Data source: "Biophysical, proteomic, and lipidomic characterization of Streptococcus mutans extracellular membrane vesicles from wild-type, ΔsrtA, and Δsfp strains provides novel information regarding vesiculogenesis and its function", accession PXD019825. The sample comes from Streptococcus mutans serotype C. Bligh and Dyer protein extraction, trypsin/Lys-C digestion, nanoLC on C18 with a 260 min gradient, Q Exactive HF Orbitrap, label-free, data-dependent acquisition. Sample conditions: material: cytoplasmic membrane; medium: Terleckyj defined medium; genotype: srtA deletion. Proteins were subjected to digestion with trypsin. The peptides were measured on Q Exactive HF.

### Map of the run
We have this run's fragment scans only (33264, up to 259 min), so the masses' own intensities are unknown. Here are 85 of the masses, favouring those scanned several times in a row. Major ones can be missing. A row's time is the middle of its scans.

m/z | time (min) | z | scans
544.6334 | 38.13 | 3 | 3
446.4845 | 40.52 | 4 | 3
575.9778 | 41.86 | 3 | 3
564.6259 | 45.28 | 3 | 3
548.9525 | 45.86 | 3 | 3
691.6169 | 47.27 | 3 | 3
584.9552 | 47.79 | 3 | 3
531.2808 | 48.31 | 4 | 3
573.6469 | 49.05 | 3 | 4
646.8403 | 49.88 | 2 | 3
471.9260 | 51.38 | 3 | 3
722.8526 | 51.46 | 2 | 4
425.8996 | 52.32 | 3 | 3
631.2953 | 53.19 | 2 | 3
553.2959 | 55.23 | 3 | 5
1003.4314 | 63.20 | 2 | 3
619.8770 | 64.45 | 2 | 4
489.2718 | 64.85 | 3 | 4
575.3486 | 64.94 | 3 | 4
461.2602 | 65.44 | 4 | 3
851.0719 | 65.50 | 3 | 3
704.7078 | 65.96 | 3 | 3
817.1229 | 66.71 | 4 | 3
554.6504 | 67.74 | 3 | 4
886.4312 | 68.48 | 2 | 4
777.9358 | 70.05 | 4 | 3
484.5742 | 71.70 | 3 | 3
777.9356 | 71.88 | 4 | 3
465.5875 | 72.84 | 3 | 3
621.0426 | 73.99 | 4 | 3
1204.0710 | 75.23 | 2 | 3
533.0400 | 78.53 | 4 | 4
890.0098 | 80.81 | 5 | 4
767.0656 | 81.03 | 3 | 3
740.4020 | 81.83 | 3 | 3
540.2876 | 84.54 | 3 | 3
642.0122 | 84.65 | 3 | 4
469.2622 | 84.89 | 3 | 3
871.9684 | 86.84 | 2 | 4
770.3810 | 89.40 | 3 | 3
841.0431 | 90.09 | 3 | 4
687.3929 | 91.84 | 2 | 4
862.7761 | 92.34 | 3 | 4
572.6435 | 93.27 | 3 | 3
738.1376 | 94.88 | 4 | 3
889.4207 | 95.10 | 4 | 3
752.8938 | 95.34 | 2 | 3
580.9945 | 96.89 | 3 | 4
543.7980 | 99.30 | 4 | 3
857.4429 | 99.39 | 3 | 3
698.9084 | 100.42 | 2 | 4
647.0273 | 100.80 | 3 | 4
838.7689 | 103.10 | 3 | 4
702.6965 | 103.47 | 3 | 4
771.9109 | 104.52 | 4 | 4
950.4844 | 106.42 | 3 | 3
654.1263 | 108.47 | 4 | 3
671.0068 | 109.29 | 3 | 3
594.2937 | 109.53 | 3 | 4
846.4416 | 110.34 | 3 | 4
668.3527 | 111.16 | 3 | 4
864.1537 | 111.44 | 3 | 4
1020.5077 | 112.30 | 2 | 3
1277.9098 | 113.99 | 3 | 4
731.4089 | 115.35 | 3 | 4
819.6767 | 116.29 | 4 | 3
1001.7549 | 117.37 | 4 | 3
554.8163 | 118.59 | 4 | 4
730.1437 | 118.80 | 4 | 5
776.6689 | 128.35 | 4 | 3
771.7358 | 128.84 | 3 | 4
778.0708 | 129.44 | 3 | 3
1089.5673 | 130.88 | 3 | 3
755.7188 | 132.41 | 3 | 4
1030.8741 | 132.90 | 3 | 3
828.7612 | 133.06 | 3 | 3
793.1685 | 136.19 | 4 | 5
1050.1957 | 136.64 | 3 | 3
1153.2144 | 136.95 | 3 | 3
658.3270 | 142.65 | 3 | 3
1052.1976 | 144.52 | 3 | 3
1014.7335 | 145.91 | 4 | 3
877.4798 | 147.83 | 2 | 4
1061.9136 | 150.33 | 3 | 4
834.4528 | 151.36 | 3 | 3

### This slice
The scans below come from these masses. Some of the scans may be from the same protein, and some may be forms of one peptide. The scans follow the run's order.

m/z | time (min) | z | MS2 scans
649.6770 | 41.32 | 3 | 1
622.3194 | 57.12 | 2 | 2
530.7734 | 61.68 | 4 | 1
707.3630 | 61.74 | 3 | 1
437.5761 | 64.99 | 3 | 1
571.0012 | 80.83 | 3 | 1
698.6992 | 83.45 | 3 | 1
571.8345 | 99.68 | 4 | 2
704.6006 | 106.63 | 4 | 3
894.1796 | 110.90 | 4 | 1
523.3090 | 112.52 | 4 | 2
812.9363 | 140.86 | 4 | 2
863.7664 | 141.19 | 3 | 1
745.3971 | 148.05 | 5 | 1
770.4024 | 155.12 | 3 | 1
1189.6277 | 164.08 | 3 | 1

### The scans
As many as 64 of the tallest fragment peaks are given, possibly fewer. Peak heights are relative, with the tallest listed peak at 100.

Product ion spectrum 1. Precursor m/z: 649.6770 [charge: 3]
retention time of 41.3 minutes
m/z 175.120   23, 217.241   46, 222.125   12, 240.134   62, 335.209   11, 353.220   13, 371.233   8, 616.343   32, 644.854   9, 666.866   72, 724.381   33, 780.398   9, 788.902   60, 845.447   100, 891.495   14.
Sequence: EKIEDTPSRPEYILTR
Probability: 90%
Source protein: Transcriptional regulatory protein WalR (covR, Q93MY4)
Annotation: y1 = 175.120 | b2-H2O = 240.134 | b3-H2O = 353.220 | b3 = 371.233 | y10++ = 616.343 | y11++ = 666.866 | y12++ = 724.381 | y13-NH3++ = 780.398 | y13++ = 788.902 | y14++ = 845.447 | y7 = 891.495

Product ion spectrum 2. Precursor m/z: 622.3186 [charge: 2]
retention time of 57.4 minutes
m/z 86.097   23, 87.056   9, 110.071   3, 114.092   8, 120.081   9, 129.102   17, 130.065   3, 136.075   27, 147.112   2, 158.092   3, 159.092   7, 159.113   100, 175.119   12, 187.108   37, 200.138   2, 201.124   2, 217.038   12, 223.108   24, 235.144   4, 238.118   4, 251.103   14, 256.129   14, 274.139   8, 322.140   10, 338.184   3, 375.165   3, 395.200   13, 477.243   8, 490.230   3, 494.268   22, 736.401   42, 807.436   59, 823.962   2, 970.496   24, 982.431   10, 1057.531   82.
Sequence: SVSYALEVGYR
Probability: 99%
Source protein: Reductase (SMU_837, Q8DUR6)
Annotation: Imm-L/I = 86.097 | Imm-Y = 136.075 | y1-NH3 = 158.092 | a2 = 159.113 | y1 = 175.119 | b2 = 187.108 | SY-CO internal = 223.108 | SY internal = 251.103 | b3-H2O = 256.129 | b3 = 274.139 | SYA internal = 322.140 | y2 = 338.184 | y3 = 395.200 | y4-NH3 = 477.243 | b5-H2O = 490.230 | y4 = 494.268 | y6 = 736.401 | y7 = 807.436 | y8 = 970.496 | y9 = 1057.531

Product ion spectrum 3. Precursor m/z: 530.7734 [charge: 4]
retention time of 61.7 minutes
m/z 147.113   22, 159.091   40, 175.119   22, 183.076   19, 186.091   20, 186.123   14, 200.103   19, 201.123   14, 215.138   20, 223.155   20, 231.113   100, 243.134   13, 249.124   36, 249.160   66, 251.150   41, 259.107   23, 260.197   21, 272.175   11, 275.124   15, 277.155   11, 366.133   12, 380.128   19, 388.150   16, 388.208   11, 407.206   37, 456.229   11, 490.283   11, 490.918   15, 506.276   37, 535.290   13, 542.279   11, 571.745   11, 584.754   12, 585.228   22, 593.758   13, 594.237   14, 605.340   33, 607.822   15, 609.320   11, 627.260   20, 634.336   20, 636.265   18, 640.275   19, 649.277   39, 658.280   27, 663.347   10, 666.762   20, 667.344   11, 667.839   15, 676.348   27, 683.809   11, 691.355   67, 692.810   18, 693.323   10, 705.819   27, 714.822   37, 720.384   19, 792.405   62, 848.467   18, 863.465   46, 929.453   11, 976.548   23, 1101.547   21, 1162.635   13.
Sequence: EFELLHHLATHTGQVMTR
Probability: 99%
Source protein: Transcriptional regulatory protein WalR (covR, Q93MY4)
Annotation: y1 = 175.119 | a2 = 249.124 | b2-H2O = 259.107 | b3-H2O = 388.150 | LHH internal = 388.208 | y3 = 407.206 | y8-H2O++ = 456.229 | y4 = 506.276 | y11++ = 607.822 | y5 = 634.336 | y12-H2O++ = 667.344 | y12-NH3++ = 667.839 | y12++ = 676.348 | y6 = 691.355 | y7 = 792.405 | y8 = 929.453 | y10 = 1101.547

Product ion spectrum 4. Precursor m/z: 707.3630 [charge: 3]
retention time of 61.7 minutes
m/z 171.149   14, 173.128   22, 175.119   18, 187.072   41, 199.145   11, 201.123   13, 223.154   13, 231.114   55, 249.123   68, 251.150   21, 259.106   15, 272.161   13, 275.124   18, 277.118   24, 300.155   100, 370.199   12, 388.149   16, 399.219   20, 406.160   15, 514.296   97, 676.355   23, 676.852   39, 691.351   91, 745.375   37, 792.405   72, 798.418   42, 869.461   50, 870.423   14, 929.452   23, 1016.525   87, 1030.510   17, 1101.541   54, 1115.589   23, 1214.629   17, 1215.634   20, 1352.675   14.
The same neutral mass as scan 3, at another charge and at about the same time. The peaks in common include scan 3's y1, y6, y7, y8, y10 and y12++.
Sequence: EFELLHHLATHTGQVMTR
Probability: 99%
Source protein: Transcriptional regulatory protein WalR (covR, Q93MY4)
Annotation: y1 = 175.119 | a2 = 249.123 | b2-H2O = 259.106 | b2 = 277.118 | b3-H2O = 388.149 | b3 = 406.160 | y12++ = 676.355 | y6 = 691.351 | y7 = 792.405 | y8 = 929.452 | y9 = 1030.510 | y10 = 1101.541 | y11 = 1214.629 | y11 isotope = 1215.634

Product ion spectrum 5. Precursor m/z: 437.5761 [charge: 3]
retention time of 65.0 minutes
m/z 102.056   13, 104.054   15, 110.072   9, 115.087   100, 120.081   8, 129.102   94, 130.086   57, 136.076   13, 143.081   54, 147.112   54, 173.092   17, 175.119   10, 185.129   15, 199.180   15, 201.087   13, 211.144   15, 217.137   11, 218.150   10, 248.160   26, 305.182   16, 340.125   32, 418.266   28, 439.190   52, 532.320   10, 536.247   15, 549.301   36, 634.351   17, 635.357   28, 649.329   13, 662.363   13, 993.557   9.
Sequence: N[Deamidated]SHVPIIMLSAK
Probability: 95%
Source protein: Transcriptional regulatory protein WalR (covR, Q93MY4)
Annotation: Imm-M = 104.054 | Imm-H = 110.072 | y1-H2O = 129.102 | y1-NH3 = 130.086 | y1 = 147.112 | PI internal = 211.144 | y2 = 218.150 | y3 = 305.182 | b3 = 340.125 | y4 = 418.266 | b4 = 439.190 | b5 = 536.247 | y5 = 549.301 | b6 = 649.329

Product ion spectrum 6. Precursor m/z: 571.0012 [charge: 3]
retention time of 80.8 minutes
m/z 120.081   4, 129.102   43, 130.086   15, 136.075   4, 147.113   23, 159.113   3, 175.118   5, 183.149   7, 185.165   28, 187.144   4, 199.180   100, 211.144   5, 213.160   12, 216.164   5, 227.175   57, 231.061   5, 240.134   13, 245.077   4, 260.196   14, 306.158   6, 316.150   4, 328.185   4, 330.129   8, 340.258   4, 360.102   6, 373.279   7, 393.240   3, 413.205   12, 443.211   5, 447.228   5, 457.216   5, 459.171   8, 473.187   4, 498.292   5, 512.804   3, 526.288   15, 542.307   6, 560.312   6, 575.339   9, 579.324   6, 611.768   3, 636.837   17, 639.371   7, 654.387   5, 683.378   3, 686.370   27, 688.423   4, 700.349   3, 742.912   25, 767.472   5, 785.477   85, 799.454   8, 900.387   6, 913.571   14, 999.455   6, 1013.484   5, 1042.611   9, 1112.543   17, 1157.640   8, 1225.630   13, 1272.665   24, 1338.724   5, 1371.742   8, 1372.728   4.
Sequence: ILIVDDEKPISDIIK
Probability: 99%
Source protein: Transcriptional regulatory protein WalR (covR, Q93MY4)
Annotation: y1-H2O = 129.102 | y1-NH3 = 130.086 | y1 = 147.113 | PI-CO internal = 183.149 | IV-CO internal = 185.165 | y3++ = 187.144 | a2 = 199.180 | PI internal = 211.144 | IV internal = 213.160 | b2 = 227.175 | DD internal = 231.061 | DE internal = 245.077 | y2 = 260.196 | ISD internal = 316.150 | IVD internal = 328.185 | VDD internal = 330.129 | b3 = 340.258 | DDE internal = 360.102 | y3 = 373.279 | y7++ = 393.240 | PISD internal = 413.205 | IVDD internal = 443.211 | VDDE internal = 459.171 | y9-H2O++ = 512.804 | PISDI internal = 526.288 | b10-NH3++ = 560.312 | y5 = 575.339 | y10++ = 579.324 | y11++ = 636.837 | PISDII internal = 639.371 | y12++ = 686.370 | y6 = 688.423 | y13++ = 742.912 | y7-H2O = 767.472 | y7 = 785.477 | y14++ = 799.454 | y8 = 913.571 | y9 = 1042.611 | y10 = 1157.640 | y11 = 1272.665 | b12 = 1338.724 | y12 = 1371.742

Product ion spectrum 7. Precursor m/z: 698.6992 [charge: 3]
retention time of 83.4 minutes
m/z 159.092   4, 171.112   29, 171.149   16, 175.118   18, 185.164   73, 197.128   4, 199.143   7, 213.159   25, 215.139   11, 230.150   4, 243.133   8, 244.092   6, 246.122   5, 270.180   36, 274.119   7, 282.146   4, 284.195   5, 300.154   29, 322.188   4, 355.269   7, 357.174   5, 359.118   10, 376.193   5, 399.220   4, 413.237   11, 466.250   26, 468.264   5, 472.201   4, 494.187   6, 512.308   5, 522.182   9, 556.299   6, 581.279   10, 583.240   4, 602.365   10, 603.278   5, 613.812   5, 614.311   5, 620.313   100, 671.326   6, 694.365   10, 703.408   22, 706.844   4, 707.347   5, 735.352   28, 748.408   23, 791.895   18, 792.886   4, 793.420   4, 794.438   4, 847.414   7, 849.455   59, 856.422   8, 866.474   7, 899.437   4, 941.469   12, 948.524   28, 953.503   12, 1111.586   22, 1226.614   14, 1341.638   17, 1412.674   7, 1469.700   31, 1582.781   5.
Sequence: VIGLEIGADDYVTKPFSNR
Probability: 99%
Source protein: Transcriptional regulatory protein WalR (covR, Q93MY4)
Annotation: IG internal = 171.112 | y1 = 175.118 | a2 = 185.164 | b2 = 213.159 | LE-CO internal = 215.139 | TK internal = 230.150 | LE internal = 243.133 | GAD internal = 244.092 | b3 = 270.180 | GLE-H2O internal = 282.146 | IGL internal = 284.195 | GLE internal = 300.154 | IGAD internal = 357.174 | GADD internal = 359.118 | y3 = 376.193 | IGLE internal = 413.237 | y8-NH3++ = 466.250 | b5 = 512.308 | y9++ = 556.299 | y10++ = 613.812 | y10++ isotope = 614.311 | y5 = 620.313 | y11++ = 671.326 | y12++ = 706.844 | y12++ isotope = 707.347 | y13++ = 735.352 | y6 = 748.408 | y14++ = 791.895 | y15-H2O++ = 847.414 | y7 = 849.455 | y15++ = 856.422 | y17++ = 941.469 | y8 = 948.524 | y9 = 1111.586 | y10 = 1226.614 | y11 = 1341.638 | y12 = 1412.674 | y13 = 1469.700 | y14 = 1582.781

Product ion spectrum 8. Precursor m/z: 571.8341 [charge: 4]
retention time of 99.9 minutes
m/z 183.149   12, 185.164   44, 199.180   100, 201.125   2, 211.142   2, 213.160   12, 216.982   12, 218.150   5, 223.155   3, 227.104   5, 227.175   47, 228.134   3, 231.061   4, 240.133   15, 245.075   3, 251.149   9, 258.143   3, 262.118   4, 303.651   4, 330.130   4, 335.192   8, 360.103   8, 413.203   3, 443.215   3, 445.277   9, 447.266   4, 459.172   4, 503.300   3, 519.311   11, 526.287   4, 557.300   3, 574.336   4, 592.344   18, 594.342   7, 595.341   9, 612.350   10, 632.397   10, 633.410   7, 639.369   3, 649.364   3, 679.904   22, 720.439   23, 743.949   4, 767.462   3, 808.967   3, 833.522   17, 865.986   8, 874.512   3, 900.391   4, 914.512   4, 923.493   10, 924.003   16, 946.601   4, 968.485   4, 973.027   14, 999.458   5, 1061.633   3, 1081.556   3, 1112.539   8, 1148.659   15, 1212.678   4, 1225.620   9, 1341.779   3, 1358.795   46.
Compared with scan 6, this peptide measures about 573.33 Da heavier. The peaks in common include that scan's b2. Shifted by that mass: scan 6's y1 to 720.439 (y6 here), y2 to 833.522 (y7 here), y3 to 946.601 (y8 here), y5 to 1148.659 (y10 here), y7 to 1358.795 (y12 here).
Sequence: ILIVDDEKPISDIIKFNLAK
Probability: 99%
Source protein: Transcriptional regulatory protein WalR (covR, Q93MY4)
Annotation: PI-CO internal = 183.149 | IV-CO internal = 185.164 | a2 = 199.180 | y2-NH3 = 201.125 | PI internal = 211.142 | IV internal = 213.160 | y2 = 218.150 | b2 = 227.175 | NL internal = 228.134 | DD internal = 231.061 | EK-H2O internal = 240.133 | DE internal = 245.075 | EK internal = 258.143 | FN internal = 262.118 | VDD internal = 330.130 | DDE internal = 360.103 | PISD internal = 413.203 | IVDD internal = 443.215 | y4 = 445.277 | VDDE internal = 459.172 | IKFN internal = 503.300 | PISDI internal = 526.287 | y5 = 592.344 | b11++ = 612.350 | PISDII internal = 639.369 | y12++ = 679.904 | y6 = 720.439 | y13++ = 743.949 | y7 = 833.522 | y15++ = 865.986 | y16++ = 923.493 | y16++ isotope = 924.003 | y8 = 946.601 | y17++ = 973.027 | y9 = 1061.633 | y10 = 1148.659 | y12-NH3 = 1341.779 | y12 = 1358.795

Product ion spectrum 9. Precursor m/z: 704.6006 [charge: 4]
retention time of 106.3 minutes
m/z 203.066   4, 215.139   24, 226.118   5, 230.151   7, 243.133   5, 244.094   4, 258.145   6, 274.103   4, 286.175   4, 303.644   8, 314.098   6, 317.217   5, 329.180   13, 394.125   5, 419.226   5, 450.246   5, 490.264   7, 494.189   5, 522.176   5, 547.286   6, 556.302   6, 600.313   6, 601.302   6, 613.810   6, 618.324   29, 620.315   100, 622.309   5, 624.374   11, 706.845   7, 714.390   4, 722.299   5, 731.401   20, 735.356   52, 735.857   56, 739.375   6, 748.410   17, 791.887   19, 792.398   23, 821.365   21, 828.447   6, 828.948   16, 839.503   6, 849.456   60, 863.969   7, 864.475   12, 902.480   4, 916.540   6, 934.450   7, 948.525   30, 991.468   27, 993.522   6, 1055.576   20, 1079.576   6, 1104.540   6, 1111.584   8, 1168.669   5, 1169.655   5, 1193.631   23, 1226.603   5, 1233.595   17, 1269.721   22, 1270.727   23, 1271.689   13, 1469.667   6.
Against scan 7, the neutral mass is about 721.30 Da heavier. The peaks in common include that scan's y8, y9, y9++, y10, y10++, y12++, y13++ and y14++. Shifted by that mass: that scan's b2 to 934.450 (b8 here), b3 to 991.468 (b9 here), b5 to 1233.595 (b11 here).
Sequence: DSEFDKVIGLEIGADDYVTKPFSNR
Probability: 99%
Source protein: Transcriptional regulatory protein WalR (covR, Q93MY4)
Annotation: b2 = 203.066 | LE-CO internal = 215.139 | TK internal = 230.151 | LE internal = 243.133 | GAD internal = 244.094 | b3-H2O = 314.098 | DDY internal = 394.125 | FDKV internal = 490.264 | y9-H2O++ = 547.286 | y9++ = 556.302 | y10++ = 613.810 | y5 = 620.315 | y12++ = 706.845 | b6 = 722.299 | y13++ = 735.356 | y13++ isotope = 735.857 | y6 = 748.410 | y14++ = 791.887 | b7 = 821.365 | y7 = 849.456 | b8 = 934.450 | y8 = 948.525 | b9 = 991.468 | b10 = 1104.540 | y9 = 1111.584 | y10 = 1226.603 | b11 = 1233.595
Apparently also in the isolation window: QAYIAAIVSGLAGDTITITDSKGHIVAK, 4+, precursor 704.14. Ions: y3 = 317.217 | b6 = 618.324 | y8 = 839.503 | y10 = 1055.576 | y11 = 1168.669 | y12 = 1269.721

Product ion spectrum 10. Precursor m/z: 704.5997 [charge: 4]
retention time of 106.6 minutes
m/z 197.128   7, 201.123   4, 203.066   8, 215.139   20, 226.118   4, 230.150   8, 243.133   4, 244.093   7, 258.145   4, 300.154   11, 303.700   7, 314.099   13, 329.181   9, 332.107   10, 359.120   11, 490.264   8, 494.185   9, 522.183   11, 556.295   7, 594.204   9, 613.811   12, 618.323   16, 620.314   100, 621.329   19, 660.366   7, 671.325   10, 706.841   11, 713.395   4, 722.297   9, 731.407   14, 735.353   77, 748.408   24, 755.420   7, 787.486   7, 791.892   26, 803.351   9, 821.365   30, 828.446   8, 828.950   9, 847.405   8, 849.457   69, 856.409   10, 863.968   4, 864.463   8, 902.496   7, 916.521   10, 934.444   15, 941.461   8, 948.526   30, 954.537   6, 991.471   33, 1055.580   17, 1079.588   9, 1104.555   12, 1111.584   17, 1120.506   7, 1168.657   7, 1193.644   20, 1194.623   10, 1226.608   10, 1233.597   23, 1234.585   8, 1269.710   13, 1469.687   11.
Same precursor as scan 9 and at about the same time. Recurring here: scan 9's y8, y9, y9++, y10, y10++, y12++, y13++ and y14++.
Sequence: DSEFDKVIGLEIGADDYVTKPFSNR
Probability: 99%
Source protein: Transcriptional regulatory protein WalR (covR, Q93MY4)
Annotation: VT internal = 201.123 | b2 = 203.066 | LE-CO internal = 215.139 | TK internal = 230.150 | LE internal = 243.133 | GAD internal = 244.093 | GLE internal = 300.154 | b3-H2O = 314.099 | b3 = 332.107 | GADD internal = 359.120 | FDKV internal = 490.264 | y9++ = 556.295 | b5 = 594.204 | y10++ = 613.811 | y5 = 620.314 | y11++ = 671.325 | y12++ = 706.841 | b6 = 722.297 | y13++ = 735.353 | y6 = 748.408 | y14++ = 791.892 | b7-H2O = 803.351 | b7 = 821.365 | y15-H2O++ = 847.405 | y7 = 849.457 | y15++ = 856.409 | b8 = 934.444 | y17++ = 941.461 | y8 = 948.526 | b9 = 991.471 | b10 = 1104.555 | y9 = 1111.584 | y10 = 1226.608 | b11 = 1233.597 | y13 = 1469.687
Apparently also in the isolation window: QAYIAAIVSGLAGDTITITDSKGHIVAK, 4+, precursor 704.14. Ions: b6 = 618.323 | b7 = 731.407 | y9 = 954.537 | y10 = 1055.580 | y11 = 1168.657 | y12 = 1269.710

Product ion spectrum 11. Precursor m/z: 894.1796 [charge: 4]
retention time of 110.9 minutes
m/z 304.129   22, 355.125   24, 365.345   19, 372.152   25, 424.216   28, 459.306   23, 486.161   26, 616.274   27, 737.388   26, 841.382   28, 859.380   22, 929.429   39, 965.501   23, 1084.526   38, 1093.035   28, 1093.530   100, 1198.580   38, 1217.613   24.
Sequence: QNEMILEAYSPLGTGSIFDNQTAQDLANKYNK
Probability: 60%
Source protein: Reductase (SMU_837, Q8DUR6), if the peptide is right
Annotation: b3-NH3 = 355.125 | b3 = 372.152 | y3 = 424.216 | b4-NH3 = 486.161 | b5 = 616.274 | y6 = 737.388 | b7-NH3 = 841.382 | b8 = 929.429 | y8 = 965.501 | y20-NH3++ = 1084.526 | y20++ = 1093.035

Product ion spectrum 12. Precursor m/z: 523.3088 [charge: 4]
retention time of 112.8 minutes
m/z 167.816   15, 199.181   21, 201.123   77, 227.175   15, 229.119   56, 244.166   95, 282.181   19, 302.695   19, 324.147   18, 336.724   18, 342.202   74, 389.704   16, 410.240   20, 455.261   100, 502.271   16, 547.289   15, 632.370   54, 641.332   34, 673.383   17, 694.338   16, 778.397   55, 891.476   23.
Sequence: LKLNYLDLLLIHWPNPK
Probability: 90%
Source protein: Reductase (SMU_837, Q8DUR6)
Annotation: LL-CO internal = 199.181 | LD-CO internal = 201.123 | LL internal = 227.175 | LD internal = 229.119 | y2 = 244.166 | HW internal = 324.147 | LDL internal = 342.202 | y6++ = 389.704 | y4 = 455.261 | b5 = 632.370 | y5 = 641.332 | y11++ = 673.383 | y6 = 778.397 | y7 = 891.476

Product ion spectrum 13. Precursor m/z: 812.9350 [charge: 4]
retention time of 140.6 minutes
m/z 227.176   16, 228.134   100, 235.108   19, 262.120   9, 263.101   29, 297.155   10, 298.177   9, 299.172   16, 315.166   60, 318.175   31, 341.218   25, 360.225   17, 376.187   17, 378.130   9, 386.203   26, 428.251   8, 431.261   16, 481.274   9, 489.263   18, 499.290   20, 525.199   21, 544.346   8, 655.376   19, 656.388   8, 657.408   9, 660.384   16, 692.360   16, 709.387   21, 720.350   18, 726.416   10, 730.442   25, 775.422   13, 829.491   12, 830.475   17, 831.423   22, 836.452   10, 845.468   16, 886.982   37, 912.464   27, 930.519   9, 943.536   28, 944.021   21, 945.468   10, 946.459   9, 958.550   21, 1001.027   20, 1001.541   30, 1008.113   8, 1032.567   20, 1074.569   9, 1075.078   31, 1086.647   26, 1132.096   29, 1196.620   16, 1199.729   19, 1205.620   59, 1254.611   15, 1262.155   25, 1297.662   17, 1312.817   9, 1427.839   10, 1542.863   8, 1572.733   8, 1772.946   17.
Sequence: NILSNLAIFDFDLTEDDILKLDKIENVK
Probability: 99%
Source protein: Reductase (SMU_837, Q8DUR6)
Annotation: IL internal = 227.176 | b2 = 228.134 | FD-CO internal = 235.108 | FD internal = 263.101 | LSN-H2O internal = 297.155 | NLA internal = 299.172 | LSN internal = 315.166 | b3 = 341.218 | y3 = 360.225 | IFD internal = 376.187 | DFD internal = 378.130 | SNLA internal = 386.203 | b4 = 428.251 | y4 = 489.263 | FDFD internal = 525.199 | b6 = 655.376 | b7-NH3 = 709.387 | b7 = 726.416 | y6 = 730.442 | y14++ = 836.452 | y7 = 845.468 | y15++ = 886.982 | y16++ = 943.536 | y8 = 958.550 | y17++ = 1001.027 | y18++ = 1074.569 | y9 = 1086.647 | y19++ = 1132.096 | y20-H2O++ = 1196.620 | y10 = 1199.729 | y20++ = 1205.620 | y21++ = 1262.155 | y22++ = 1297.662 | y11 = 1312.817 | y12 = 1427.839 | y13 = 1542.863 | y15 = 1772.946

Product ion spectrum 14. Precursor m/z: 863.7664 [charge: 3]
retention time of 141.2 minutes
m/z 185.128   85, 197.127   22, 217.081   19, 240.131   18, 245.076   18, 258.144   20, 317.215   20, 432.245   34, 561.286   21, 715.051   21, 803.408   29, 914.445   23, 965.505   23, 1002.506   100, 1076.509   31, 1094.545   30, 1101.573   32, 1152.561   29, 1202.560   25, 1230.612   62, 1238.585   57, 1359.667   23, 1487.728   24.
Sequence: not identified

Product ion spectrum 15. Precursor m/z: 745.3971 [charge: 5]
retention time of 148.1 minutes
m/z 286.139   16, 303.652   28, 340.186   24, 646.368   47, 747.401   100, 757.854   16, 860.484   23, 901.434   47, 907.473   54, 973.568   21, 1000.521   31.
Sequence: RTENIESAVAEENASGIPEIIIGDLQILPDAFVAK
Probability: 60%
Source protein: Transcriptional regulatory protein WalR (covR, Q93MY4), if the peptide is right
Annotation: IGD internal = 286.139 | IPE internal = 340.186 | y7 = 747.401 | b14++ = 757.854 | y8 = 860.484 | b8 = 901.434 | y9 = 973.568

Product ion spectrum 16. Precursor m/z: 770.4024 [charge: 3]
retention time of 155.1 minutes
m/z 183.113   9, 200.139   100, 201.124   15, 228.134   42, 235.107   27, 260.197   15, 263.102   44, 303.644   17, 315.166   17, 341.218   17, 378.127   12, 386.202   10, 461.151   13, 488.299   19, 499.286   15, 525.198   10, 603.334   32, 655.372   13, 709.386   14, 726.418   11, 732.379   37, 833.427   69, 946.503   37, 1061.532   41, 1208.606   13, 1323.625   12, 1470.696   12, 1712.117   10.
Compared with scan 13, the neutral mass is about 939.53 Da lighter. Recurring here: that scan's b2, b3, b6 and b7. Moved by the same mass: scan 13's y10 to 260.197 (y2 here), y13 to 603.334 (y5 here), y15 to 833.427 (y7 here).
Sequence: NILSNLAIFDFDLTEDDILK
Probability: 99%
Source protein: Reductase (SMU_837, Q8DUR6)
Annotation: LS-H2O internal = 183.113 | a2 = 200.139 | LS internal = 201.124 | b2 = 228.134 | FD-CO internal = 235.107 | y2 = 260.197 | FD internal = 263.102 | LSN internal = 315.166 | b3 = 341.218 | DFD internal = 378.127 | SNLA internal = 386.202 | TEDD internal = 461.151 | y4 = 488.299 | FDFD internal = 525.198 | y5 = 603.334 | b6 = 655.372 | b7-NH3 = 709.386 | b7 = 726.418 | y6 = 732.379 | y7 = 833.427 | y8 = 946.503 | y9 = 1061.532 | y10 = 1208.606 | y11 = 1323.625 | y12 = 1470.696

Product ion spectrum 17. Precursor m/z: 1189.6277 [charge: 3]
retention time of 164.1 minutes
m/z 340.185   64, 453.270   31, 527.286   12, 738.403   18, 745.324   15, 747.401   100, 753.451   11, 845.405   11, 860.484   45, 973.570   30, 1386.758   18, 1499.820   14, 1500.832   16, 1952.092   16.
Sequence: TENIESAVAEENASGIPEIIIGDLQILPDAFVAK
Probability: 60%
Source protein: Transcriptional regulatory protein WalR (covR, Q93MY4), if the peptide is right
Annotation: IPE internal = 340.185 | IPEI internal = 453.270 | b7 = 745.324 | y7 = 747.401 | y8 = 860.484 | y9 = 973.570 | y13 = 1386.758 | y14 = 1499.820 | y14 isotope = 1500.832 | y18 = 1952.092

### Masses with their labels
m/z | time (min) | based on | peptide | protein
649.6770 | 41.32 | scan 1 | EKIEDTPSRPEYILTR | covR
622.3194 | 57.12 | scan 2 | SVSYALEVGYR | Reductase (Q8DUR6)
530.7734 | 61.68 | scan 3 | EFELLHHLATHTGQVMTR | covR
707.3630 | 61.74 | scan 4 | EFELLHHLATHTGQVMTR | covR
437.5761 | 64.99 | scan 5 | N[Deamidated]SHVPIIMLSAK | covR
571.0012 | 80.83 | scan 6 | ILIVDDEKPISDIIK | covR
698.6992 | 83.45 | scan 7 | VIGLEIGADDYVTKPFSNR | covR
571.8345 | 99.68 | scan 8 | ILIVDDEKPISDIIKFNLAK | covR
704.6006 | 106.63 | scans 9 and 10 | DSEFDKVIGLEIGADDYVTKPFSNR | covR
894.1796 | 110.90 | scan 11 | QNEMILEAYSPLGTGSIFDNQTAQDLANKYNK (uncertain) | Reductase (Q8DUR6), if the peptide is right
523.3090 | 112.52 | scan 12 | LKLNYLDLLLIHWPNPK | Reductase (Q8DUR6)
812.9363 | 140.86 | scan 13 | NILSNLAIFDFDLTEDDILKLDKIENVK | Reductase (Q8DUR6)
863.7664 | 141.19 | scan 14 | no label | -
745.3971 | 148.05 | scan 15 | RTENIESAVAEENASGIPEIIIGDLQILPDAFVAK (uncertain) | covR, if the peptide is right
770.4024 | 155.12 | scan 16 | NILSNLAIFDFDLTEDDILK | Reductase (Q8DUR6)
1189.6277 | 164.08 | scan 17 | TENIESAVAEENASGIPEIIIGDLQILPDAFVAK (uncertain) | covR, if the peptide is right

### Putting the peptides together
- Scans 1, 3, 4, 5, 6, 7, 8, 9 and 10: 7 peptides of Transcriptional regulatory protein WalR (covR, Q93MY4). These scans cover residues 4-23, 70-106, 164-181 and 209-224 of its 235 residues. Scans 15 and 17 may belong here too.
- Scans 2, 12, 13 and 16: 4 peptides of Reductase (SMU_837, Q8DUR6). These scans cover residues 31-41, 96-112 and 243-270 of its 280 residues. Scan 11 may belong here too.